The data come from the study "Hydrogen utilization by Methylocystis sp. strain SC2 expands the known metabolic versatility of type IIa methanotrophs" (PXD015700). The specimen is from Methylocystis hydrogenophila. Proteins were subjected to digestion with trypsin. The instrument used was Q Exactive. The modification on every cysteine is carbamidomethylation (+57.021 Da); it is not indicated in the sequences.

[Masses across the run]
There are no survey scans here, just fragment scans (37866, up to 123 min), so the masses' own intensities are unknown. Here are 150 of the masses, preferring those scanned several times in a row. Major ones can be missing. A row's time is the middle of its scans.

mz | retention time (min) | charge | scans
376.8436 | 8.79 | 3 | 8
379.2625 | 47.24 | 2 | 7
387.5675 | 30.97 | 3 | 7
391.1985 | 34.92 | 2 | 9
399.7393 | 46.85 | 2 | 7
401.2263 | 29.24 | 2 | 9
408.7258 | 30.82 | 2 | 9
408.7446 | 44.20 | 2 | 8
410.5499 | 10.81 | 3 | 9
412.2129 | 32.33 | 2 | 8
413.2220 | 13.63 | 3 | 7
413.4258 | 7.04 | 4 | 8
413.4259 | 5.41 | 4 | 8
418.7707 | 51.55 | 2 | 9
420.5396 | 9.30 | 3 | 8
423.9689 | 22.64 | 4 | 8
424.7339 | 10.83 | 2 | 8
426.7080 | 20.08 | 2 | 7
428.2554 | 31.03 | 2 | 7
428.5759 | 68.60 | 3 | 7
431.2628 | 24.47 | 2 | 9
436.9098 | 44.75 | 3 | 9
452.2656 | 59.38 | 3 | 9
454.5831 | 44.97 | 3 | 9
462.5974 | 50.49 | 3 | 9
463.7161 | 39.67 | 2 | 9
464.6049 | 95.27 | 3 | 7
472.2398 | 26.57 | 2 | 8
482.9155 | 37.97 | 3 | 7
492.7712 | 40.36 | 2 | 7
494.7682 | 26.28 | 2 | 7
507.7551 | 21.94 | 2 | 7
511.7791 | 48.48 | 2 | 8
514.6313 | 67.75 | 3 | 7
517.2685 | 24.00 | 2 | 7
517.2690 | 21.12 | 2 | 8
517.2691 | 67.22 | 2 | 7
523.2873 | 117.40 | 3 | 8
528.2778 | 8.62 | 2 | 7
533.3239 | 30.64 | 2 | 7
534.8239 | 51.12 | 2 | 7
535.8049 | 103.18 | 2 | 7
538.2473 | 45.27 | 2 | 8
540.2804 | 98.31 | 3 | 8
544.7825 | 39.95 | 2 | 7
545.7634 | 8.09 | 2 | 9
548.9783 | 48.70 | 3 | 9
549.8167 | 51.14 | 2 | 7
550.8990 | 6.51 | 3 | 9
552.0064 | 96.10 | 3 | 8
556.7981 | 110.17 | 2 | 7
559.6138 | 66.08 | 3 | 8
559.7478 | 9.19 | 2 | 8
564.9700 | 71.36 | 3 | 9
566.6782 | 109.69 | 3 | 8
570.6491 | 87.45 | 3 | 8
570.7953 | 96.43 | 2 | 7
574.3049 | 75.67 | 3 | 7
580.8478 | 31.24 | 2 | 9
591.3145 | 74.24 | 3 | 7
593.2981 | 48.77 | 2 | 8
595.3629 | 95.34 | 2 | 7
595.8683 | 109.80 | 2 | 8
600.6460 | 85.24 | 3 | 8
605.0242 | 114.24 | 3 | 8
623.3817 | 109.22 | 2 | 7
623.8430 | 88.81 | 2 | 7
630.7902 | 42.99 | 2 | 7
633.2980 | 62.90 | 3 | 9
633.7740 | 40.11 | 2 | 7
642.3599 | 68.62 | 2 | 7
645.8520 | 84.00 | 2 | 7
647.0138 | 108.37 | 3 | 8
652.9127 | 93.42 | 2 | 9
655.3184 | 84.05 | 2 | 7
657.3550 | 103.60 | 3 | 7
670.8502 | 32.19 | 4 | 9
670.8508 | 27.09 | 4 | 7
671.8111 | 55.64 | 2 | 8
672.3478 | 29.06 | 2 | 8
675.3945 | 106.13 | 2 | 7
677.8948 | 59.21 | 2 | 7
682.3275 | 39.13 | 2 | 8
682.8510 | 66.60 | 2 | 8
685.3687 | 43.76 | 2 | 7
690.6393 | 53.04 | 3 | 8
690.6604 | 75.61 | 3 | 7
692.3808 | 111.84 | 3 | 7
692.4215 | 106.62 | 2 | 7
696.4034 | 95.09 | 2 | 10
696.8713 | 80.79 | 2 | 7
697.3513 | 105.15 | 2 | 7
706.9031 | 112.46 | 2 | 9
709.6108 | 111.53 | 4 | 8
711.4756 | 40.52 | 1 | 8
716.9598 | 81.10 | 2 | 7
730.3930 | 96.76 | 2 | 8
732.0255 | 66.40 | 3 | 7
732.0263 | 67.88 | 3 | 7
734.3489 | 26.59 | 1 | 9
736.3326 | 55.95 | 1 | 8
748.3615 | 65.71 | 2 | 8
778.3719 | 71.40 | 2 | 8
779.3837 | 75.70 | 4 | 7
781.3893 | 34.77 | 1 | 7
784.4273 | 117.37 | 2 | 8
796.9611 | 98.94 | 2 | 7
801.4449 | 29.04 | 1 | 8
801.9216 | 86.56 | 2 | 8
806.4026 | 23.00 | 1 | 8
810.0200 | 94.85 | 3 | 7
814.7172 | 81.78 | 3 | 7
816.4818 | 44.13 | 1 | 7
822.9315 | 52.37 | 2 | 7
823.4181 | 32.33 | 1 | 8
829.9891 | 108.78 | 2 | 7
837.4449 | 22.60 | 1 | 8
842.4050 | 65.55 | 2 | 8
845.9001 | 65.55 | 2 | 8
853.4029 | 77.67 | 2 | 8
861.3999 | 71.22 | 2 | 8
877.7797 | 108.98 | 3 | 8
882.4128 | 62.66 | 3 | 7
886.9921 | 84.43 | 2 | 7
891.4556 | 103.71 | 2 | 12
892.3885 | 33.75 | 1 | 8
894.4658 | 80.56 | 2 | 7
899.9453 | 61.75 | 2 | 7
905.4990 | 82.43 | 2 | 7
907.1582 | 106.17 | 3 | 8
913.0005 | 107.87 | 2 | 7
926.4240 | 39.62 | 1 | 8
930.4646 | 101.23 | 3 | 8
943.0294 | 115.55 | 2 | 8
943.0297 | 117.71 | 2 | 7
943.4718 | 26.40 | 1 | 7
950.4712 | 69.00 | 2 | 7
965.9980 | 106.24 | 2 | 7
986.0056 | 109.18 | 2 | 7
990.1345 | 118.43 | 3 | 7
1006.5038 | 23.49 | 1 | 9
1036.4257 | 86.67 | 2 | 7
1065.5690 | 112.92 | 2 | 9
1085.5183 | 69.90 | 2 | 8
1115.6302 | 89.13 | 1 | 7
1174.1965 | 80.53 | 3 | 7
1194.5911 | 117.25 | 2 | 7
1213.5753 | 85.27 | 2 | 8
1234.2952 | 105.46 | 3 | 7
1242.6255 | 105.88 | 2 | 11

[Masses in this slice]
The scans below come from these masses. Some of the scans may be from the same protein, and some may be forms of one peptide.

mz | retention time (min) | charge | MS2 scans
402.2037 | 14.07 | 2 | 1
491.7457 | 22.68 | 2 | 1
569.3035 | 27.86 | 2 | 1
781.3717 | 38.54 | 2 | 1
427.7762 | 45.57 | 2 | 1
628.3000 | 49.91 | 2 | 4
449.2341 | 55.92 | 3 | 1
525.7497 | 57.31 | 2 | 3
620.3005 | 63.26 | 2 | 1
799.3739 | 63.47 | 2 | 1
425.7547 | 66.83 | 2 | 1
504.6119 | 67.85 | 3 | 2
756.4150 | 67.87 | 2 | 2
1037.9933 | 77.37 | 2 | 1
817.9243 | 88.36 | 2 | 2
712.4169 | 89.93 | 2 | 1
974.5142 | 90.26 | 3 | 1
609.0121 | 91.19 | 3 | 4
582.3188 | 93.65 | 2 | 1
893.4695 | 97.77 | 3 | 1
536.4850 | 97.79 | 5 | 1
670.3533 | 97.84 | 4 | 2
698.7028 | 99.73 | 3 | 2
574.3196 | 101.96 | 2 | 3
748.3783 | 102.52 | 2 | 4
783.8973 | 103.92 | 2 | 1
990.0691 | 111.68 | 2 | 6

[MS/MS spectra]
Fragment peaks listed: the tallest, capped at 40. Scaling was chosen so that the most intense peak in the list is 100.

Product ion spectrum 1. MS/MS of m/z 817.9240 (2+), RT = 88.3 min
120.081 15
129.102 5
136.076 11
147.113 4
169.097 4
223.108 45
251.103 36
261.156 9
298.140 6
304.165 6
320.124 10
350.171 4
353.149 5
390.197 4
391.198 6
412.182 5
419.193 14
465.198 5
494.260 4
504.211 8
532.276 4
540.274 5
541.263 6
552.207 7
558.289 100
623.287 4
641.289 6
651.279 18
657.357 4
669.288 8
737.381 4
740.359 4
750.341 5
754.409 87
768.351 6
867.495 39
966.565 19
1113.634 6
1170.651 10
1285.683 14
Match: SYVDGFVIPVPAENK
Reliability: very high
Fragment annotation:
| m/z | ion |
|---|---|
| 120.081 | Imm-F |
| 129.102 | y1-H2O |
| 136.076 | Imm-Y |
| 147.113 | y1 |
| 169.097 | PA internal |
| 223.108 | a2 |
| 251.103 | b2 |
| 261.156 | y2 |
| 298.140 | PAE internal |
| 304.165 | GFV internal |
| 320.124 | DGF internal |
| 350.171 | b3 |
| 390.197 | y3 |
| 412.182 | PAEN internal |
| 419.193 | VDGF internal |
| 465.198 | b4 |
| 494.260 | PVPAE internal |
| 504.211 | b5-H2O |
| 540.274 | y5-H2O |
| 541.263 | y5-NH3 |
| 558.289 | y5 |
| 641.289 | a6 |
| 651.279 | b6-H2O |
| 657.357 | y6 |
| 669.288 | b6 |
| 737.381 | y7-NH3 |
| 740.359 | a7 |
| 750.341 | b7-H2O |
| 754.409 | y7 |
| 768.351 | b7 |
| 867.495 | y8 |
| 966.565 | y9 |
| 1113.634 | y10 |
| 1170.651 | y11 |
| 1285.683 | y12 |

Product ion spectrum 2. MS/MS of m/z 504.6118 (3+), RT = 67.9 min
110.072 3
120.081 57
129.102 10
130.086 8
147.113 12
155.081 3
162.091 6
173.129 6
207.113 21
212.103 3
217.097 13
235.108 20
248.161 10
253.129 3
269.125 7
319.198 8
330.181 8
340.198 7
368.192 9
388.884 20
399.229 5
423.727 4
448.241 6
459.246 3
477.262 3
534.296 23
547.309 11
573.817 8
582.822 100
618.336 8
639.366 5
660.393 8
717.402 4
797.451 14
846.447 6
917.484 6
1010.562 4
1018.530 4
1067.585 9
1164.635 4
Match: FSLPGGGVHIVEATK
Reliability: very high
Fragment annotation:
| m/z | ion |
|---|---|
| 110.072 | Imm-H |
| 120.081 | Imm-F |
| 129.102 | y1-H2O |
| 130.086 | y1-NH3 |
| 147.113 | y1 |
| 155.081 | PG internal |
| 207.113 | a2 |
| 212.103 | PGG internal |
| 217.097 | b2-H2O |
| 235.108 | b2 |
| 248.161 | y2 |
| 269.125 | PGGG internal |
| 319.198 | y3 |
| 330.181 | b3-H2O |
| 368.192 | PGGGV internal |
| 388.884 | y12+++ |
| 399.229 | y7++ |
| 448.241 | y4 |
| 534.296 | y11++ |
| 547.309 | y5 |
| 573.817 | y12-H2O++ |
| 582.822 | y12++ |
| 639.366 | y13++ |
| 660.393 | y6 |
| 797.451 | y7 |
| 1010.562 | y10 |
| 1067.585 | y11 |
| 1164.635 | y12 |

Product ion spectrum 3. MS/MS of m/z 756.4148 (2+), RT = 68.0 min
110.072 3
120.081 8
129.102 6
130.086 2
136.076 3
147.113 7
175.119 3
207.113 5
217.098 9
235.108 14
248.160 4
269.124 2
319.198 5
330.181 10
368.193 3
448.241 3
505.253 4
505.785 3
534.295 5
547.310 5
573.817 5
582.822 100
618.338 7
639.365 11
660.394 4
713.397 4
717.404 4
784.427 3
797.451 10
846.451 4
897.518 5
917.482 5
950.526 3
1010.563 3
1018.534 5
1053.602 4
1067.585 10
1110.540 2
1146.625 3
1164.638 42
Same neutral mass as scan 2, at another charge and at about the same time. The peaks in common include that scan's y6, y7, y10, y11, y11++, y12, y12++ and y13++.
Match: FSLPGGGVHIVEATK
Reliability: very high
Fragment annotation:
| m/z | ion |
|---|---|
| 110.072 | Imm-H |
| 120.081 | Imm-F |
| 129.102 | y1-H2O |
| 130.086 | y1-NH3 |
| 147.113 | y1 |
| 207.113 | a2 |
| 217.098 | b2-H2O |
| 235.108 | b2 |
| 248.160 | y2 |
| 269.124 | PGGG internal |
| 319.198 | y3 |
| 330.181 | b3-H2O |
| 368.193 | PGGGV internal |
| 448.241 | y4 |
| 505.253 | PGGGVH internal |
| 505.785 | y10++ |
| 534.295 | y11++ |
| 547.310 | y5 |
| 573.817 | y12-H2O++ |
| 582.822 | y12++ |
| 639.365 | y13++ |
| 660.394 | y6 |
| 797.451 | y7 |
| 1010.563 | y10 |
| 1067.585 | y11 |
| 1146.625 | y12-H2O |
| 1164.638 | y12 |

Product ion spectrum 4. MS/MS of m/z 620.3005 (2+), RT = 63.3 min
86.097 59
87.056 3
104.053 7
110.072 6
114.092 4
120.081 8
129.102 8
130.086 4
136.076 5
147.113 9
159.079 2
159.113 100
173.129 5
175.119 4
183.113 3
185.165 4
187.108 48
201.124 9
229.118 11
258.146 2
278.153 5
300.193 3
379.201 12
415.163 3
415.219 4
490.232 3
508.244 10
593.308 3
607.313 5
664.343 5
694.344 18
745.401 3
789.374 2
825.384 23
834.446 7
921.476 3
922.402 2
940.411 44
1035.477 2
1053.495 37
Match: SVIDMSVETMK
Reliability: very high
Fragment annotation:
| m/z | ion |
|---|---|
| 86.097 | Imm-L/I |
| 104.053 | Imm-M |
| 129.102 | y1-H2O |
| 130.086 | y1-NH3 |
| 147.113 | y1 |
| 159.113 | a2 |
| 187.108 | b2 |
| 201.124 | ID-CO internal |
| 229.118 | ID internal |
| 278.153 | y2 |
| 300.193 | b3 |
| 379.201 | y3 |
| 415.219 | b4 |
| 490.232 | y4-H2O |
| 508.244 | y4 |
| 607.313 | y5 |
| 694.344 | y6 |
| 825.384 | y7 |
| 922.402 | y8-H2O |
| 940.411 | y8 |
| 1035.477 | y9-H2O |
| 1053.495 | y9 |

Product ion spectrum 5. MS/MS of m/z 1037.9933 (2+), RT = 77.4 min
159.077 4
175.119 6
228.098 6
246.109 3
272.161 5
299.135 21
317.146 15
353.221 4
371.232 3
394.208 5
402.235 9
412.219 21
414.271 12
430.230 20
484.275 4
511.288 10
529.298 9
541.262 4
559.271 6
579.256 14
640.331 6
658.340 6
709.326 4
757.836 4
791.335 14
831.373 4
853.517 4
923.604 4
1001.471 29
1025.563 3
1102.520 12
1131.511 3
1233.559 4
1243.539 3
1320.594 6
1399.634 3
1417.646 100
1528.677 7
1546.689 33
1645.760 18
Match: SASALVEPSMTPLPDASMDR
Reliability: very high
Fragment annotation:
| m/z | ion |
|---|---|
| 159.077 | b2 |
| 175.119 | y1 |
| 228.098 | b3-H2O |
| 246.109 | b3 |
| 272.161 | SAL internal |
| 299.135 | b4-H2O |
| 317.146 | b4 |
| 371.232 | SALV internal |
| 402.235 | a5 |
| 412.219 | b5-H2O |
| 430.230 | b5 |
| 511.288 | b6-H2O |
| 529.298 | b6 |
| 579.256 | y5 |
| 640.331 | b7-H2O |
| 658.340 | b7 |
| 709.326 | y13++ |
| 791.335 | y7 |
| 1001.471 | y9 |
| 1102.520 | y10 |
| 1233.559 | y11 |
| 1320.594 | y12 |
| 1399.634 | y13-H2O |
| 1417.646 | y13 |
| 1528.677 | y14-H2O |
| 1546.689 | y14 |
| 1645.760 | y15 |

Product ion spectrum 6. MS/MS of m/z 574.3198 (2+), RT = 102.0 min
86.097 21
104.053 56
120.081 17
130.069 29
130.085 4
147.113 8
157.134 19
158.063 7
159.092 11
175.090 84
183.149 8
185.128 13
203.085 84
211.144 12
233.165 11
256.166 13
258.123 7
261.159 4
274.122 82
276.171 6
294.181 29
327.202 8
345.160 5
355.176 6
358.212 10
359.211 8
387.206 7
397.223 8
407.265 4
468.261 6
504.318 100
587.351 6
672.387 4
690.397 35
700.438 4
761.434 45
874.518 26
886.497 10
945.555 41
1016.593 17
Match: MAALAWPIFK
Reliability: very high
Fragment annotation:
| m/z | ion |
|---|---|
| 86.097 | Imm-L/I |
| 104.053 | Imm-M |
| 120.081 | Imm-F |
| 130.085 | y1-NH3 |
| 147.113 | y1 |
| 157.134 | AL-CO internal |
| 159.092 | Imm-W |
| 175.090 | a2 |
| 183.149 | PI-CO internal |
| 185.128 | AL internal |
| 203.085 | b2 |
| 211.144 | PI internal |
| 233.165 | IF-CO internal |
| 256.166 | AAL internal |
| 258.123 | AW internal |
| 261.159 | IF internal |
| 274.122 | b3 |
| 276.171 | y2-H2O |
| 294.181 | y2 |
| 327.202 | AALA internal |
| 355.176 | AWP internal |
| 358.212 | PIF internal |
| 359.211 | a4 |
| 387.206 | b4 |
| 397.223 | WPI internal |
| 407.265 | y3 |
| 468.261 | LAWP internal |
| 504.318 | y4 |
| 690.397 | y5 |
| 761.434 | y6 |
| 874.518 | y7 |
| 945.555 | y8 |
| 1016.593 | y9 |

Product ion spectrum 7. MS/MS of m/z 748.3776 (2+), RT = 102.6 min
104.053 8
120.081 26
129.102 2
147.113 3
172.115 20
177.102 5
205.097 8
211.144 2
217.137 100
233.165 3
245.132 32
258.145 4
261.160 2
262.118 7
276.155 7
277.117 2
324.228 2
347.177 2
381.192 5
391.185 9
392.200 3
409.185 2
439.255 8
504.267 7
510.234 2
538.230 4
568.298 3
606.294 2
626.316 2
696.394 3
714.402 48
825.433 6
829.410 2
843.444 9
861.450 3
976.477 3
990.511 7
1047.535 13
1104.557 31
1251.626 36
Match: MIFGGFEPLLDEK
Reliability: very high
Fragment annotation:
| m/z | ion |
|---|---|
| 104.053 | Imm-M |
| 120.081 | Imm-F |
| 129.102 | y1-H2O |
| 147.113 | y1 |
| 177.102 | FG-CO internal |
| 205.097 | FG internal |
| 211.144 | PL internal |
| 217.137 | a2 |
| 233.165 | IF-CO internal |
| 245.132 | b2 |
| 258.145 | y2-H2O |
| 261.160 | IF internal |
| 262.118 | FGG internal |
| 276.155 | y2 |
| 277.117 | FE internal |
| 324.228 | PLL internal |
| 391.185 | y3 |
| 392.200 | b3 |
| 409.185 | FGGF internal |
| 439.255 | PLLD internal |
| 504.267 | y4 |
| 568.298 | PLLDE internal |
| 626.316 | y11++ |
| 696.394 | y6-H2O |
| 714.402 | y6 |
| 825.433 | y7-H2O |
| 843.444 | y7 |
| 990.511 | y8 |
| 1047.535 | y9 |
| 1104.557 | y10 |
| 1251.626 | y11 |

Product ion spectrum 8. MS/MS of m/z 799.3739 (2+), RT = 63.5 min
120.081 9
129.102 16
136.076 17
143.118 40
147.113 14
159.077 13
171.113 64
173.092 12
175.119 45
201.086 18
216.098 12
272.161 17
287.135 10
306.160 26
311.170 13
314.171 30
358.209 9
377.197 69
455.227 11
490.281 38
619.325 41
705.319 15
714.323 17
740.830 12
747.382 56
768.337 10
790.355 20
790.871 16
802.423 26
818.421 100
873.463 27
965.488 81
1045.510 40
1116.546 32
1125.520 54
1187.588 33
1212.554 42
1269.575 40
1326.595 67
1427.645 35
Match: not identified

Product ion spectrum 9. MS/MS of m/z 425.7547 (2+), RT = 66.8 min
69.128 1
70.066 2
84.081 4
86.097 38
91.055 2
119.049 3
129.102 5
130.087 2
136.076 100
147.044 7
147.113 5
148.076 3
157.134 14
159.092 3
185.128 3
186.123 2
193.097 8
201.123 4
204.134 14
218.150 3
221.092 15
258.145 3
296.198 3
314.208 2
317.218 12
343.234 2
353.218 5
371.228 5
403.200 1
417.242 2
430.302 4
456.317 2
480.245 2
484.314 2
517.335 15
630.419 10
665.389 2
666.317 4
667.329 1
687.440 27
Match: YGLSLLGK
Reliability: very high
Fragment annotation:
| m/z | ion |
|---|---|
| 84.081 | Imm-K-NH3 |
| 86.097 | Imm-L/I |
| 129.102 | y1-H2O |
| 130.087 | y1-NH3 |
| 136.076 | Imm-Y |
| 147.113 | y1 |
| 186.123 | y2-H2O |
| 193.097 | a2 |
| 201.123 | LS internal |
| 204.134 | y2 |
| 221.092 | b2 |
| 258.145 | GLS internal |
| 296.198 | LSL-H2O internal |
| 314.208 | LSL internal |
| 317.218 | y3 |
| 371.228 | GLSL internal |
| 403.200 | b4-H2O |
| 417.242 | p-NH3++ |
| 430.302 | y4 |
| 517.335 | y5 |
| 630.419 | y6 |
| 687.440 | y7 |

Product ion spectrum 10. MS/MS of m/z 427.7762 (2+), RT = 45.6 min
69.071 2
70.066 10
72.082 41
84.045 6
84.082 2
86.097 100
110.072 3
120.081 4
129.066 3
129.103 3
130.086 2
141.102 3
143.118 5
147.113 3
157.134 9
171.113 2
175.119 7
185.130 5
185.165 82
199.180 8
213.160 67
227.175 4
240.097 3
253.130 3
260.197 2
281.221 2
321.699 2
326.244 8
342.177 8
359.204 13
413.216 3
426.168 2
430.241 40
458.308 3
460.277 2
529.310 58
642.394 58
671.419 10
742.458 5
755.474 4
Match: VLIVAPSR
Reliability: very high
Fragment annotation:
| m/z | ion |
|---|---|
| 70.066 | Imm-P |
| 72.082 | Imm-V |
| 86.097 | Imm-L/I |
| 143.118 | VA-CO internal |
| 171.113 | VA internal |
| 175.119 | y1 |
| 185.165 | a2 |
| 199.180 | LI-CO internal |
| 213.160 | b2 |
| 227.175 | LI internal |
| 321.699 | y6++ |
| 326.244 | b3 |
| 342.177 | y3-NH3 |
| 359.204 | y3 |
| 413.216 | y4-NH3 |
| 430.241 | y4 |
| 529.310 | y5 |
| 642.394 | y6 |
| 755.474 | y7 |

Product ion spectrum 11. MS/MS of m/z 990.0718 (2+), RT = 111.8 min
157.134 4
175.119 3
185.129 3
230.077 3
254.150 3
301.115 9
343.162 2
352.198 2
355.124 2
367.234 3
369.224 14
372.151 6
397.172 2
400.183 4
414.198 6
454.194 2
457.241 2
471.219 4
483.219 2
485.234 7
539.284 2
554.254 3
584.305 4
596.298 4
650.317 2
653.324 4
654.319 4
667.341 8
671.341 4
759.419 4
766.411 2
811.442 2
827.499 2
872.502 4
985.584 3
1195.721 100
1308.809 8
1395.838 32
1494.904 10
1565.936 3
Match: AINDAVSIPIIIYNIPPR
Reliability: very high
Fragment annotation:
| m/z | ion |
|---|---|
| 157.134 | a2 |
| 175.119 | y1 |
| 185.129 | b2 |
| 230.077 | ND internal |
| 301.115 | NDA internal |
| 343.162 | IND internal |
| 352.198 | y3-NH3 |
| 369.224 | y3 |
| 397.172 | b4-NH3 |
| 400.183 | NDAV internal |
| 414.198 | b4 |
| 457.241 | a5 |
| 485.234 | b5 |
| 584.305 | b6 |
| 653.324 | b7-H2O |
| 671.341 | b7 |
| 759.419 | y6 |
| 766.411 | b8-H2O |
| 872.502 | y7 |
| 985.584 | y8 |
| 1195.721 | y10 |
| 1308.809 | y11 |
| 1395.838 | y12 |
| 1494.904 | y13 |
| 1565.936 | y14 |

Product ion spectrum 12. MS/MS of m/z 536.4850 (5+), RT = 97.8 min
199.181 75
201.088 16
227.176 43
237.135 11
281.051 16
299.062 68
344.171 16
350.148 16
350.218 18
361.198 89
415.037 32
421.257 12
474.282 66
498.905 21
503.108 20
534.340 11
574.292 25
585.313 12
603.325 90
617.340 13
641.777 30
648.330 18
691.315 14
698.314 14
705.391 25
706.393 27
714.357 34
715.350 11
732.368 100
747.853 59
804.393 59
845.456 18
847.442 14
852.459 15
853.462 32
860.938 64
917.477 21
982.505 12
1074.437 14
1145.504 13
Match: ILIVHALETDEHPHDLLEEIWR
Reliability: high
Fragment annotation:
| m/z | ion |
|---|---|
| 199.181 | a2 |
| 227.176 | b2 |
| 237.135 | VH internal |
| 344.171 | y2-NH3 |
| 350.148 | PHD internal |
| 350.218 | IVH internal |
| 361.198 | y2 |
| 421.257 | IVHA internal |
| 474.282 | y3 |
| 574.292 | b15+++ |
| 585.313 | y4-H2O |
| 603.325 | y4 |
| 714.357 | y5-H2O |
| 732.368 | y5 |
| 845.456 | y6 |
| 860.938 | b15++ |
| 917.477 | b16++ |

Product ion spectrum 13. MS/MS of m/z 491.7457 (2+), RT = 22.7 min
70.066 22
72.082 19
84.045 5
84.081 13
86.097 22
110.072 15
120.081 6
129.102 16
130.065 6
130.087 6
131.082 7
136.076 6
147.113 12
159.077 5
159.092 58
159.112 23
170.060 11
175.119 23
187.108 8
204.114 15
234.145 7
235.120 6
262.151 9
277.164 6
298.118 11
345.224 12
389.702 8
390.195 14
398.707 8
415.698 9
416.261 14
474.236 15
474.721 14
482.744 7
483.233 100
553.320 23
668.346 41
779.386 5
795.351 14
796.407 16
Match: WQDHAGLR
Reliability: very high
Fragment annotation:
| m/z | ion |
|---|---|
| 84.045 | Imm-Q-NH3 |
| 86.097 | Imm-L/I |
| 110.072 | Imm-H |
| 159.092 | Imm-W |
| 175.119 | y1 |
| 277.164 | y5++ |
| 298.118 | b2-NH3 |
| 345.224 | y3 |
| 389.702 | y7-H2O++ |
| 390.195 | y7-NH3++ |
| 398.707 | y7++ |
| 416.261 | y4 |
| 482.744 | p-H2O++ |
| 483.233 | p-NH3++ |
| 553.320 | y5 |
| 668.346 | y6 |
| 779.386 | y7-NH3 |
| 796.407 | y7 |

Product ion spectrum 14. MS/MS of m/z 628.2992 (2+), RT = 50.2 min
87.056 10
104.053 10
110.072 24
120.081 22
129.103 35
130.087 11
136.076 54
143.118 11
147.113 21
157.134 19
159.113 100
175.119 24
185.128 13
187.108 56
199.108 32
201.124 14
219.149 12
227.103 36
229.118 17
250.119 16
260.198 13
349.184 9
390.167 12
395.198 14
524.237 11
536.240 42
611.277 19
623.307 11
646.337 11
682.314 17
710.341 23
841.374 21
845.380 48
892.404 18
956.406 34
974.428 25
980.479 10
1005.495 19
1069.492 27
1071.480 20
Relative to scan 4, this peptide measures about 16.00 Da heavier. Recurring here: scan 4's b2 and y1. Moved by the same mass: that scan's y3 to 395.198, y4 to 524.237, y5 to 623.307, y6 to 710.341, y7 to 841.374.
Match: SVIDMSVETM[Oxidation]K
Reliability: very high
Fragment annotation:
| m/z | ion |
|---|---|
| 104.053 | Imm-M |
| 129.103 | y1-H2O |
| 130.087 | y1-NH3 |
| 147.113 | y1 |
| 159.113 | a2 |
| 187.108 | b2 |
| 395.198 | y3 |
| 524.237 | y4 |
| 623.307 | y5 |
| 646.337 | y6-CH4SO |
| 710.341 | y6 |
| 841.374 | y7 |
| 892.404 | y8-CH4SO |
| 956.406 | y8 |
| 1005.495 | y9-CH4SO |
| 1069.492 | y9 |
Further peaks fit a co-eluting peptide: IAPEYAFDSSR (2+, m/z 628.30): y1 175.119, b2 185.128, y3 349.184, y5 611.277, y6 682.314, y7 845.380, y8 974.428, y9 1071.480

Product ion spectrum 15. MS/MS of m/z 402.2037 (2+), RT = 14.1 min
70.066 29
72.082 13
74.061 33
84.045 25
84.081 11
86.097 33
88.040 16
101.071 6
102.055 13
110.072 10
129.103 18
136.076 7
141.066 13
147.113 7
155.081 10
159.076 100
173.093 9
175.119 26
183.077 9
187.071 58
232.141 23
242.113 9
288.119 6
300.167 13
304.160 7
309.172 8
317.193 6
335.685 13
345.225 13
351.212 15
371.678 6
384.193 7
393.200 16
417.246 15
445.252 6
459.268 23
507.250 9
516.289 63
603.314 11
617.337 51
Match: DATGNIGR
Reliability: high
Fragment annotation:
| m/z | ion |
|---|---|
| 74.061 | Imm-T |
| 86.097 | Imm-L/I |
| 88.040 | a1 |
| 155.081 | AT-H2O internal |
| 159.076 | a2 |
| 173.093 | AT internal |
| 175.119 | y1 |
| 187.071 | b2 |
| 232.141 | y2 |
| 288.119 | b3 |
| 300.167 | y6-H2O++ |
| 309.172 | y6++ |
| 335.685 | y7-H2O++ |
| 345.225 | y3 |
| 393.200 | p-H2O++ |
| 459.268 | y4 |
| 516.289 | y5 |
| 617.337 | y6 |

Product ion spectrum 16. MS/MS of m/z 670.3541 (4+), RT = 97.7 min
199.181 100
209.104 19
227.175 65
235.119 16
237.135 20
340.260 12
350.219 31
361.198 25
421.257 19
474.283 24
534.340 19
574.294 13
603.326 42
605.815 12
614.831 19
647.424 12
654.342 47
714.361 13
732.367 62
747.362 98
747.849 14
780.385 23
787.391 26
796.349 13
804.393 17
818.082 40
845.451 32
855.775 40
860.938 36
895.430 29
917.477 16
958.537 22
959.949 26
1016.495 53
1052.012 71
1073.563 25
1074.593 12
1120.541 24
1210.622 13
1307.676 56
The same neutral mass as scan 12, in a different charge state and at about the same time. Recurring here: that scan's b15++, b15+++, b16++, y2, y3, y4, y5 and y6.
Match: ILIVHALETDEHPHDLLEEIWR
Reliability: very high
Fragment annotation:
| m/z | ion |
|---|---|
| 199.181 | a2 |
| 209.104 | HA internal |
| 227.175 | b2 |
| 235.119 | HP internal |
| 237.135 | VH internal |
| 340.260 | b3 |
| 350.219 | IVH internal |
| 361.198 | y2 |
| 421.257 | IVHA internal |
| 474.283 | y3 |
| 574.294 | b15+++ |
| 603.326 | y4 |
| 605.815 | y9++ |
| 647.424 | b6 |
| 654.342 | y10++ |
| 714.361 | y5-H2O |
| 732.367 | y5 |
| 747.362 | y18+++ |
| 780.385 | y19+++ |
| 787.391 | y12++ |
| 818.082 | y20+++ |
| 845.451 | y6 |
| 855.775 | y21+++ |
| 860.938 | b15++ |
| 895.430 | y14++ |
| 917.477 | b16++ |
| 958.537 | y7 |
| 959.949 | y15++ |
| 1016.495 | y16++ |
| 1052.012 | y17++ |
| 1073.563 | y8 |
| 1120.541 | y18++ |
| 1210.622 | y9 |
| 1307.676 | y10 |

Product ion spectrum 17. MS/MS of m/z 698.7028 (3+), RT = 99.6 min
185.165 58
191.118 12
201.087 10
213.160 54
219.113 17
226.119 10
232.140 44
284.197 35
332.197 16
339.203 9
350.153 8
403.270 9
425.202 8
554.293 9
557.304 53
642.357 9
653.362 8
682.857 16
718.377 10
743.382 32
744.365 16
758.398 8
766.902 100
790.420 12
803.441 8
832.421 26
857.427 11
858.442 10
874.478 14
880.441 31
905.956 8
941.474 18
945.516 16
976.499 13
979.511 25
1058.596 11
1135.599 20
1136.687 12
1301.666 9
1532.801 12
Match: VLAFMPATQGVVHWPLDGR
Reliability: very high
Fragment annotation:
| m/z | ion |
|---|---|
| 185.165 | a2 |
| 191.118 | AF-CO internal |
| 213.160 | b2 |
| 219.113 | AF internal |
| 232.140 | y2 |
| 284.197 | b3 |
| 332.197 | LAF internal |
| 350.153 | AFM internal |
| 554.293 | PATQGV internal |
| 557.304 | y5 |
| 682.857 | y12++ |
| 718.377 | y13++ |
| 743.382 | y6 |
| 766.902 | y14++ |
| 832.421 | y15++ |
| 874.478 | b16++ |
| 880.441 | y7 |
| 905.956 | y16++ |
| 941.474 | y17++ |
| 979.511 | y8 |
| 1135.599 | y10 |
| 1532.801 | y14 |
Further peaks fit a co-eluting peptide: LPQLAAAFEALPR (2+, m/z 698.90): b3 339.203, y7 803.441, y9 945.516, y10 1058.596

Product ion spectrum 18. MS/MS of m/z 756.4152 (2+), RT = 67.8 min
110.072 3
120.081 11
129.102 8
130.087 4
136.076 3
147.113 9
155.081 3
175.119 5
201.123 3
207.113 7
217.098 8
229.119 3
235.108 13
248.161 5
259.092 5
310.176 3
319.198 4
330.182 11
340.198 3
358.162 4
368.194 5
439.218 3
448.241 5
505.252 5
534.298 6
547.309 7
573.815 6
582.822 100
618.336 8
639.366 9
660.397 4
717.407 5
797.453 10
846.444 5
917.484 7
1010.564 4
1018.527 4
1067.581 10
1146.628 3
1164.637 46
Same precursor as scan 3 and at about the same time. Shared peaks include scan 3's y6, y7, y10, y11, y11++, y12, y12++ and y13++.
Match: FSLPGGGVHIVEATK
Reliability: very high
Fragment annotation:
| m/z | ion |
|---|---|
| 110.072 | Imm-H |
| 120.081 | Imm-F |
| 129.102 | y1-H2O |
| 130.087 | y1-NH3 |
| 147.113 | y1 |
| 155.081 | PG internal |
| 201.123 | SL internal |
| 207.113 | a2 |
| 217.098 | b2-H2O |
| 229.119 | VE internal |
| 235.108 | b2 |
| 248.161 | y2 |
| 319.198 | y3 |
| 330.182 | b3-H2O |
| 368.194 | PGGGV internal |
| 448.241 | y4 |
| 505.252 | PGGGVH internal |
| 534.298 | y11++ |
| 547.309 | y5 |
| 573.815 | y12-H2O++ |
| 582.822 | y12++ |
| 639.366 | y13++ |
| 660.397 | y6 |
| 797.453 | y7 |
| 1010.564 | y10 |
| 1067.581 | y11 |
| 1146.628 | y12-H2O |
| 1164.637 | y12 |

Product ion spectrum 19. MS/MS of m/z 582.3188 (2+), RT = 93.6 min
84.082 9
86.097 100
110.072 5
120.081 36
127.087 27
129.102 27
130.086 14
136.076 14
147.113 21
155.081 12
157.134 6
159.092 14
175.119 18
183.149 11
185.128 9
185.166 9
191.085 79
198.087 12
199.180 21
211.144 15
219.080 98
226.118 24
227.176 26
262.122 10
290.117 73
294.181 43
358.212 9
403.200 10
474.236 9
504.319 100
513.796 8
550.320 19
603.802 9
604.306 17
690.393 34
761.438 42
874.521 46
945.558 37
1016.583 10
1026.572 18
Compared with scan 6, the neutral mass is about 16.00 Da heavier. Shared peaks include scan 6's y1, y2, y4, y5, y6, y7, y8 and y9. Moved by the same mass: that scan's b2 to 219.080, b3 to 290.117, b4 to 403.200.
Match: M[Oxidation]AALAWPIFK
Reliability: very high
Fragment annotation:
| m/z | ion |
|---|---|
| 84.082 | Imm-K-NH3 |
| 86.097 | Imm-L/I |
| 120.081 | Imm-F |
| 129.102 | y1-H2O |
| 130.086 | y1-NH3 |
| 147.113 | y1 |
| 155.081 | b2-CH4SO |
| 157.134 | AL-CO internal |
| 159.092 | Imm-W |
| 183.149 | PI-CO internal |
| 185.128 | AL internal |
| 191.085 | a2 |
| 211.144 | PI internal |
| 219.080 | b2 |
| 226.118 | b3-CH4SO |
| 262.122 | a3 |
| 290.117 | b3 |
| 294.181 | y2 |
| 358.212 | PIF internal |
| 403.200 | b4 |
| 474.236 | b5 |
| 504.319 | y4 |
| 550.320 | p-CH4SO++ |
| 690.393 | y5 |
| 761.438 | y6 |
| 874.521 | y7 |
| 945.558 | y8 |
| 1016.583 | y9 |

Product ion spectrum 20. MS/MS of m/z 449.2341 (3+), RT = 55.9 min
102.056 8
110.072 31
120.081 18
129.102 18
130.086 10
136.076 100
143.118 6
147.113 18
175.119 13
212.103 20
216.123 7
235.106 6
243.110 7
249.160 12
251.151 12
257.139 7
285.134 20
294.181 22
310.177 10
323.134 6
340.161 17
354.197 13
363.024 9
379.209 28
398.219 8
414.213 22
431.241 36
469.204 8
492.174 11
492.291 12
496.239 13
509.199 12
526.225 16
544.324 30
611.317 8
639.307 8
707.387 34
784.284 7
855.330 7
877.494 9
Match: PNQEGLYLHFK
Reliability: very high
Fragment annotation:
| m/z | ion |
|---|---|
| 102.056 | Imm-E |
| 110.072 | Imm-H |
| 120.081 | Imm-F |
| 129.102 | y1-H2O |
| 130.086 | y1-NH3 |
| 136.076 | Imm-Y |
| 147.113 | y1 |
| 212.103 | b2 |
| 216.123 | y3++ |
| 243.110 | NQ internal |
| 251.151 | LH internal |
| 257.139 | HF-CO internal |
| 285.134 | HF internal |
| 294.181 | y2 |
| 323.134 | b3-NH3 |
| 340.161 | b3 |
| 354.197 | y5++ |
| 398.219 | LHF internal |
| 414.213 | y3-NH3 |
| 431.241 | y3 |
| 469.204 | b4 |
| 509.199 | b5-NH3 |
| 526.225 | b5 |
| 544.324 | y4 |
| 611.317 | a6 |
| 639.307 | b6 |
| 707.387 | y5 |
| 877.494 | y7 |

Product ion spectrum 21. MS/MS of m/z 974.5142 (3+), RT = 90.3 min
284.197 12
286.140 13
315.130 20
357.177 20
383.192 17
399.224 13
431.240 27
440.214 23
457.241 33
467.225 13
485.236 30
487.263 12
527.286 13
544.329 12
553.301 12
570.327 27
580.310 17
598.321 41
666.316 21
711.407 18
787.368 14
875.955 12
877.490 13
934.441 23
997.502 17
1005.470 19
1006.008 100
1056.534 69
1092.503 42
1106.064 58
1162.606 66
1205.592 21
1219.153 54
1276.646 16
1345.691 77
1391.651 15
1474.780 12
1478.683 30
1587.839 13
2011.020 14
Against scan 20, this peptide measures about 1575.84 Da heavier. The peaks in common include that scan's y3, y4 and y7.
Match: AGADGLLIVTPYYNKPNQEGLYLHFK
Reliability: high
Fragment annotation:
| m/z | ion |
|---|---|
| 284.197 | GLL internal |
| 286.140 | DGL internal |
| 315.130 | b4 |
| 357.177 | ADGL internal |
| 399.224 | DGLL internal |
| 431.240 | y3 |
| 457.241 | a6 |
| 467.225 | b6-H2O |
| 485.236 | b6 |
| 544.329 | y4 |
| 570.327 | a7 |
| 580.310 | b7-H2O |
| 598.321 | b7 |
| 711.407 | b8 |
| 875.955 | y14++ |
| 877.490 | y7 |
| 997.502 | y16-NH3++ |
| 1006.008 | y16++ |
| 1056.534 | y17++ |
| 1106.064 | y18++ |
| 1162.606 | y19++ |
| 1219.153 | y20++ |
| 1345.691 | y11 |
| 1587.839 | y13 |
| 2011.020 | y16 |

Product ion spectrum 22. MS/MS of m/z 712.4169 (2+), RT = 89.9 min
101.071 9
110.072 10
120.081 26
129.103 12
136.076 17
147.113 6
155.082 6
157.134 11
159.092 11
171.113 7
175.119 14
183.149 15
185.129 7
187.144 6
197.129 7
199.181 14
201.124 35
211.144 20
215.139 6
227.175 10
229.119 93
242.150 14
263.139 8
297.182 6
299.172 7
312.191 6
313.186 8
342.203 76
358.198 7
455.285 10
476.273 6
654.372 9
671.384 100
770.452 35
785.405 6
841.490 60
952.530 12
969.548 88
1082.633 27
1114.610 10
Match: DLLIQAVPNLTAR
Reliability: very high
Fragment annotation:
| m/z | ion |
|---|---|
| 101.071 | Imm-Q |
| 171.113 | AV internal |
| 175.119 | y1 |
| 187.144 | LT-CO internal |
| 197.129 | VP internal |
| 199.181 | LL-CO internal |
| 201.124 | a2 |
| 215.139 | LT internal |
| 227.175 | LL internal |
| 229.119 | b2 |
| 242.150 | IQ internal |
| 299.172 | QAV internal |
| 313.186 | IQA internal |
| 342.203 | b3 |
| 455.285 | b4 |
| 476.273 | y9-H2O++ |
| 671.384 | y6 |
| 770.452 | y7 |
| 841.490 | y8 |
| 952.530 | y9-NH3 |
| 969.548 | y9 |
| 1082.633 | y10 |

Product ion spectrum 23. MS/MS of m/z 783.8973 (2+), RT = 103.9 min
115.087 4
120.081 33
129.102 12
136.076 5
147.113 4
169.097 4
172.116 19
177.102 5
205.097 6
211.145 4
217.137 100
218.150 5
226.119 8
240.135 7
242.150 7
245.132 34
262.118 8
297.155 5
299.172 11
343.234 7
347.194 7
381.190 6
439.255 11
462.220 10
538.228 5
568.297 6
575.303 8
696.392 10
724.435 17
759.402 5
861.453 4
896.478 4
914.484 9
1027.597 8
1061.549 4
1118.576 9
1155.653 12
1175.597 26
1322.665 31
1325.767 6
Relative to scan 7, this peptide measures about 71.04 Da heavier. Recurring here: scan 7's b2. Moved by the same mass: that scan's y1 to 218.150 (y2 here), y2 to 347.194 (y3 here), y3 to 462.220 (y4 here), y4 to 575.303 (y5 here), y7 to 914.484 (y8 here).
Match: MIFGGFEPLLDEKA
Reliability: very high
Fragment annotation:
| m/z | ion |
|---|---|
| 120.081 | Imm-F |
| 177.102 | FG-CO internal |
| 205.097 | FG internal |
| 211.145 | PL internal |
| 217.137 | a2 |
| 218.150 | y2 |
| 245.132 | b2 |
| 262.118 | FGG internal |
| 347.194 | y3 |
| 439.255 | PLLD internal |
| 462.220 | y4 |
| 568.297 | PLLDE internal |
| 575.303 | y5 |
| 696.392 | PLLDEK internal |
| 896.478 | y8-H2O |
| 914.484 | y8 |
| 1061.549 | y9 |
| 1118.576 | y10 |
| 1175.597 | y11 |
| 1322.665 | y12 |

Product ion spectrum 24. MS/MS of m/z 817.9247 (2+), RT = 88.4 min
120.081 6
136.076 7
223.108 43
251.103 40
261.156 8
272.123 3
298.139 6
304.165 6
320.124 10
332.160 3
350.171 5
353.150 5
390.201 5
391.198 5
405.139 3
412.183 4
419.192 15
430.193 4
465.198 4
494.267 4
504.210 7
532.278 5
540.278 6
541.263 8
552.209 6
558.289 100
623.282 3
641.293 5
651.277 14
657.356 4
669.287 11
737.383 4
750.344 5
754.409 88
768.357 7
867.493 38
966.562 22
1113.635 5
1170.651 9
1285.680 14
Same precursor as scan 1 and at about the same time. Shared peaks include scan 1's y5, y6, y7, y8, y9, y10, y11 and y12.
Match: SYVDGFVIPVPAENK
Reliability: very high
Fragment annotation:
| m/z | ion |
|---|---|
| 120.081 | Imm-F |
| 136.076 | Imm-Y |
| 223.108 | a2 |
| 251.103 | b2 |
| 261.156 | y2 |
| 272.123 | VDG internal |
| 298.139 | PAE internal |
| 304.165 | GFV internal |
| 320.124 | DGF internal |
| 332.160 | b3-H2O |
| 350.171 | b3 |
| 390.201 | y3 |
| 412.183 | PAEN internal |
| 419.192 | VDGF internal |
| 465.198 | b4 |
| 504.210 | b5-H2O |
| 540.278 | y5-H2O |
| 541.263 | y5-NH3 |
| 558.289 | y5 |
| 641.293 | a6 |
| 651.277 | b6-H2O |
| 657.356 | y6 |
| 669.287 | b6 |
| 737.383 | y7-NH3 |
| 750.344 | b7-H2O |
| 754.409 | y7 |
| 768.357 | b7 |
| 867.493 | y8 |
| 966.562 | y9 |
| 1113.635 | y10 |
| 1170.651 | y11 |
| 1285.680 | y12 |

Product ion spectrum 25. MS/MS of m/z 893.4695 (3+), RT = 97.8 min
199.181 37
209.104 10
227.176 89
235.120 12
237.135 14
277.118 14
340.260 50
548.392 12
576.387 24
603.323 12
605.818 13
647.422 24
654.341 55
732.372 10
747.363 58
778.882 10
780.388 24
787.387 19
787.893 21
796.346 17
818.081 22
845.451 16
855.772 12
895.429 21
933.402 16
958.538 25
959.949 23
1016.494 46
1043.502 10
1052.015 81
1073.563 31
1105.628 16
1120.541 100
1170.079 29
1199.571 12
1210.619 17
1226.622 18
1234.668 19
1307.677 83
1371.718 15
The same neutral mass as scan 16, at another charge and at about the same time. Recurring here: that scan's y14++, y15++, y16++, y17++, y18++, y19+++, y20+++ and y21+++.
Match: ILIVHALETDEHPHDLLEEIWR
Reliability: very high
Fragment annotation:
| m/z | ion |
|---|---|
| 199.181 | a2 |
| 209.104 | HA internal |
| 227.176 | b2 |
| 235.120 | HP internal |
| 237.135 | VH internal |
| 340.260 | b3 |
| 548.392 | a5 |
| 576.387 | b5 |
| 603.323 | y4 |
| 605.818 | y9++ |
| 647.422 | b6 |
| 654.341 | y10++ |
| 732.372 | y5 |
| 778.882 | y12-NH3++ |
| 780.388 | y19+++ |
| 787.387 | y12++ |
| 787.893 | y12++ 13C |
| 818.081 | y20+++ |
| 845.451 | y6 |
| 855.772 | y21+++ |
| 895.429 | y14++ |
| 958.538 | y7 |
| 959.949 | y15++ |
| 1016.494 | y16++ |
| 1043.502 | y17-NH3++ |
| 1052.015 | y17++ |
| 1073.563 | y8 |
| 1105.628 | b10 |
| 1120.541 | y18++ |
| 1170.079 | y19++ |
| 1210.619 | y9 |
| 1226.622 | y20++ |
| 1234.668 | b11 |
| 1307.677 | y10 |
| 1371.718 | b12 |

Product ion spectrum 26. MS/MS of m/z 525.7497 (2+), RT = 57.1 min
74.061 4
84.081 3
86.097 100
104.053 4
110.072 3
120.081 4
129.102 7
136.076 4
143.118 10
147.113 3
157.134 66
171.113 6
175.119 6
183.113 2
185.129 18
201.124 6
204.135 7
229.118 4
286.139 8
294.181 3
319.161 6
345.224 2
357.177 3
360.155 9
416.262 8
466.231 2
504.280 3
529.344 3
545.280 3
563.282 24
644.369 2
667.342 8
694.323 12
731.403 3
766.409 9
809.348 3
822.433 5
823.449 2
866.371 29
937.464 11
Match: ALGDMPFDGK
Reliability: very high
Fragment annotation:
| m/z | ion |
|---|---|
| 84.081 | Imm-K-NH3 |
| 86.097 | Imm-L/I |
| 104.053 | Imm-M |
| 120.081 | Imm-F |
| 129.102 | y1-H2O |
| 143.118 | LG-CO internal |
| 147.113 | y1 |
| 157.134 | a2 |
| 171.113 | LG internal |
| 185.129 | b2 |
| 204.135 | y2 |
| 286.139 | LGD internal |
| 319.161 | y3 |
| 357.177 | b4 |
| 360.155 | PFD internal |
| 466.231 | y4 |
| 563.282 | y5 |
| 694.323 | y6 |
| 809.348 | y7 |
| 866.371 | y8 |

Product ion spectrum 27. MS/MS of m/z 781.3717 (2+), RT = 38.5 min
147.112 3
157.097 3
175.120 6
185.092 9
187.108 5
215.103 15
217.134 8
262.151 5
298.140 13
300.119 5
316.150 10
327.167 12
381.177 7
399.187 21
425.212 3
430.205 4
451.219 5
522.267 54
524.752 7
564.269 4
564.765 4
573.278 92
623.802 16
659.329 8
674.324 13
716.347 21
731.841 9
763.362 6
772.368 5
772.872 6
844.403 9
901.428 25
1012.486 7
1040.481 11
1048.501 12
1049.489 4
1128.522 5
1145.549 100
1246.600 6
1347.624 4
Match: VDTTPFGQGHPYSR
Reliability: very high
Fragment annotation:
| m/z | ion |
|---|---|
| 175.120 | y1 |
| 187.108 | a2 |
| 215.103 | b2 |
| 262.151 | y2 |
| 298.140 | b3-H2O |
| 316.150 | b3 |
| 399.187 | b4-H2O |
| 425.212 | y3 |
| 451.219 | y8++ |
| 522.267 | y4 |
| 524.752 | y9++ |
| 564.269 | y10-H2O++ |
| 564.765 | y10-NH3++ |
| 573.278 | y10++ |
| 623.802 | y11++ |
| 659.329 | y5 |
| 674.324 | y12++ |
| 716.347 | y6 |
| 731.841 | y13++ |
| 772.368 | p-H2O++ |
| 772.872 | p-H2O++ 13C |
| 844.403 | y7 |
| 901.428 | y8 |
| 1012.486 | a10 |
| 1040.481 | b10 |
| 1048.501 | y9 |
| 1128.522 | y10-NH3 |
| 1145.549 | y10 |
| 1246.600 | y11 |

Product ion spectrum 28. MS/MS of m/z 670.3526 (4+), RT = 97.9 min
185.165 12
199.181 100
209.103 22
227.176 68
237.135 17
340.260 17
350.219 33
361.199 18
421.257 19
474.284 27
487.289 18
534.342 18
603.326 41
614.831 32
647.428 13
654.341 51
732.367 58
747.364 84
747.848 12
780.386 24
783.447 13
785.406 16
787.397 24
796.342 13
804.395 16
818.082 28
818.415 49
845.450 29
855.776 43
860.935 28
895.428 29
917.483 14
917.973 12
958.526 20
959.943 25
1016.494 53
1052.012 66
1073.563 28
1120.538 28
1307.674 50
Same neutral mass as scan 25, at another charge and at about the same time. The peaks in common include scan 25's y14++, y15++, y16++, y17++, y18++, y19+++, y20+++ and y21+++.
Match: ILIVHALETDEHPHDLLEEIWR
Reliability: very high
Fragment annotation:
| m/z | ion |
|---|---|
| 199.181 | a2 |
| 209.103 | HA internal |
| 227.176 | b2 |
| 237.135 | VH internal |
| 340.260 | b3 |
| 350.219 | IVH internal |
| 361.199 | y2 |
| 421.257 | IVHA internal |
| 474.284 | y3 |
| 603.326 | y4 |
| 647.428 | b6 |
| 654.341 | y10++ |
| 732.367 | y5 |
| 747.364 | y18+++ |
| 780.386 | y19+++ |
| 787.397 | y12++ |
| 818.082 | y20+++ |
| 818.415 | y20+++ 13C |
| 845.450 | y6 |
| 855.776 | y21+++ |
| 860.935 | b15++ |
| 895.428 | y14++ |
| 917.483 | b16++ |
| 959.943 | y15++ |
| 1016.494 | y16++ |
| 1052.012 | y17++ |
| 1073.563 | y8 |
| 1120.538 | y18++ |
| 1307.674 | y10 |

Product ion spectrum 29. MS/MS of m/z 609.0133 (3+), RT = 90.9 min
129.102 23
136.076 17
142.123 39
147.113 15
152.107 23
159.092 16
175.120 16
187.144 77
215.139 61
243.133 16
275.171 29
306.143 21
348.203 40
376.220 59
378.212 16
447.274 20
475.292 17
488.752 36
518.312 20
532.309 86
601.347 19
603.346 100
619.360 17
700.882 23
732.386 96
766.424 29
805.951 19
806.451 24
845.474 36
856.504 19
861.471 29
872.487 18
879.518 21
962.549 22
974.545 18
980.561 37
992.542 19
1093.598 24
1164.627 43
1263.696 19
Match: LTPLHVATFIEAGVTGAK
Reliability: very high
Fragment annotation:
| m/z | ion |
|---|---|
| 129.102 | y1-H2O |
| 147.113 | y1 |
| 187.144 | a2 |
| 215.139 | b2 |
| 243.133 | IE internal |
| 275.171 | y3 |
| 348.203 | PLH internal |
| 376.220 | y4 |
| 447.274 | PLHV internal |
| 475.292 | y5 |
| 518.312 | PLHVA internal |
| 532.309 | y6 |
| 603.346 | y7 |
| 619.360 | PLHVAT internal |
| 700.882 | y14++ |
| 732.386 | y8 |
| 805.951 | y16++ |
| 806.451 | y16++ 13C |
| 845.474 | y9 |
| 962.549 | b9-H2O |
| 980.561 | b9 |
| 992.542 | y10 |
| 1093.598 | y11 |
| 1164.627 | y12 |
| 1263.696 | y13 |

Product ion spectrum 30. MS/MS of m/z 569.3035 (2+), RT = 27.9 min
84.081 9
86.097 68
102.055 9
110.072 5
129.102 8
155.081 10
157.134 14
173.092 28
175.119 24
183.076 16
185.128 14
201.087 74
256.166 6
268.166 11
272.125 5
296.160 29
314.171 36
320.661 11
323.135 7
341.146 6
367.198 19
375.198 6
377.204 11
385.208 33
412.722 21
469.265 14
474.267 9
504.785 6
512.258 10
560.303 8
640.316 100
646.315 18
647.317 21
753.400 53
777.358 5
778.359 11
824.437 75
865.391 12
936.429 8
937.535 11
Match: EAIAIAGHAER
Reliability: high
Alternatives: EAIALAGHAER (very low)
The I/L forms fit the peaks equally well.
Fragment annotation under the best match:
| m/z | ion |
|---|---|
| 86.097 | Imm-L/I |
| 102.055 | a1 |
| 110.072 | Imm-H |
| 157.134 | AI-CO internal |
| 173.092 | a2 |
| 175.119 | y1 |
| 183.076 | b2-H2O |
| 185.128 | AI internal |
| 201.087 | b2 |
| 256.166 | AIA internal |
| 296.160 | b3-H2O |
| 314.171 | b3 |
| 320.661 | y6++ |
| 367.198 | b4-H2O |
| 375.198 | y3 |
| 377.204 | y7++ |
| 385.208 | b4 |
| 412.722 | y8++ |
| 469.265 | y9++ |
| 504.785 | y10++ |
| 512.258 | y4 |
| 560.303 | p-H2O++ |
| 640.316 | y6 |
| 753.400 | y7 |
| 824.437 | y8 |

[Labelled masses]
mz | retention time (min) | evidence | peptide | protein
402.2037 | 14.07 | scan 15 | DATGNIGR | dapA
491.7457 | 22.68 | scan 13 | WQDHAGLR | Class I SAM-dependent methyltransferase (A0ABX6EL80)
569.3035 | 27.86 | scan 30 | EAIAIAGHAER | dapA
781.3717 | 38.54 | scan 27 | VDTTPFGQGHPYSR | Class I SAM-dependent methyltransferase (A0ABX6EL80)
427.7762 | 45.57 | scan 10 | VLIVAPSR | Class I SAM-dependent methyltransferase (A0ABX6EL80)
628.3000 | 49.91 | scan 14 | SVIDMSVETM[Oxidation]K | dapA
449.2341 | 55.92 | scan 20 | PNQEGLYLHFK | dapA
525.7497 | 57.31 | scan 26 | ALGDMPFDGK | DUF1428 domain-containing protein (A0ABX6EET3)
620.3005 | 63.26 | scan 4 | SVIDMSVETMK | dapA
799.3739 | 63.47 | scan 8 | unlabelled | -
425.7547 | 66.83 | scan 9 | YGLSLLGK | dapA
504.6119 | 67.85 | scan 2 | FSLPGGGVHIVEATK | Class I SAM-dependent methyltransferase (A0ABX6EL80)
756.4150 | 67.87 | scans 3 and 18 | FSLPGGGVHIVEATK | Class I SAM-dependent methyltransferase (A0ABX6EL80)
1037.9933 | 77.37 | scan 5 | SASALVEPSMTPLPDASMDR | Class I SAM-dependent methyltransferase (A0ABX6EL80)
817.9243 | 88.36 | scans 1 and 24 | SYVDGFVIPVPAENK | DUF1428 domain-containing protein (A0ABX6EET3)
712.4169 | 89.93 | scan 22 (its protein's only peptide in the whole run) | DLLIQAVPNLTAR | 2Fe-2S iron-sulfur cluster binding domain-containing protein (A0ABX6EM87) (rests on one peptide)
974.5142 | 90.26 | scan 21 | AGADGLLIVTPYYNKPNQEGLYLHFK | dapA
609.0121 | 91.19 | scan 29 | LTPLHVATFIEAGVTGAK | dapA
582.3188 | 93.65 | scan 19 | M[Oxidation]AALAWPIFK | DUF1428 domain-containing protein (A0ABX6EET3)
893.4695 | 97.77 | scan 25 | ILIVHALETDEHPHDLLEEIWR | Class I SAM-dependent methyltransferase (A0ABX6EL80)
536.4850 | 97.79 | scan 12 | ILIVHALETDEHPHDLLEEIWR | Class I SAM-dependent methyltransferase (A0ABX6EL80)
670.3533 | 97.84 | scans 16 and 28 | ILIVHALETDEHPHDLLEEIWR | Class I SAM-dependent methyltransferase (A0ABX6EL80)
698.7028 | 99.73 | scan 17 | VLAFMPATQGVVHWPLDGR | a variant or close relative of Class I SAM-dependent methyltransferase (A0ABX6EL80)
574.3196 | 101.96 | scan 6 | MAALAWPIFK | DUF1428 domain-containing protein (A0ABX6EET3)
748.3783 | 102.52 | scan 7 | MIFGGFEPLLDEK | DUF1428 domain-containing protein (A0ABX6EET3)
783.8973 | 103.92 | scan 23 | MIFGGFEPLLDEKA | DUF1428 domain-containing protein (A0ABX6EET3)
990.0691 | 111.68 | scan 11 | AINDAVSIPIIIYNIPPR | dapA

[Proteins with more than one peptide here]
- Scans 1, 6, 7, 19, 23, 24 and 26: 5 peptides of DUF1428 domain-containing protein (F7D13_04430, A0ABX6EET3, Methylocystis rosea). These scans cover residues 2-16, 22-31, 94-103 and 105-118 of its 118 residues.
- Scans 2, 3, 5, 10, 12, 13, 16, 17, 18, 25, 27 and 28: 7 peptides of Class I SAM-dependent methyltransferase (F7D13_12345, A0ABX6EL80, Methylocystis rosea) or of its close relatives.
- Scans 4, 9, 11, 14, 15, 20, 21, 29 and 30: 8 peptides of 4-hydroxy-tetrahydrodipicolinate synthase (dapA, A0A3G8M6E5, Methylocystis rosea). These scans cover residues 88-153, 166-173 and 240-265 of its 297 residues.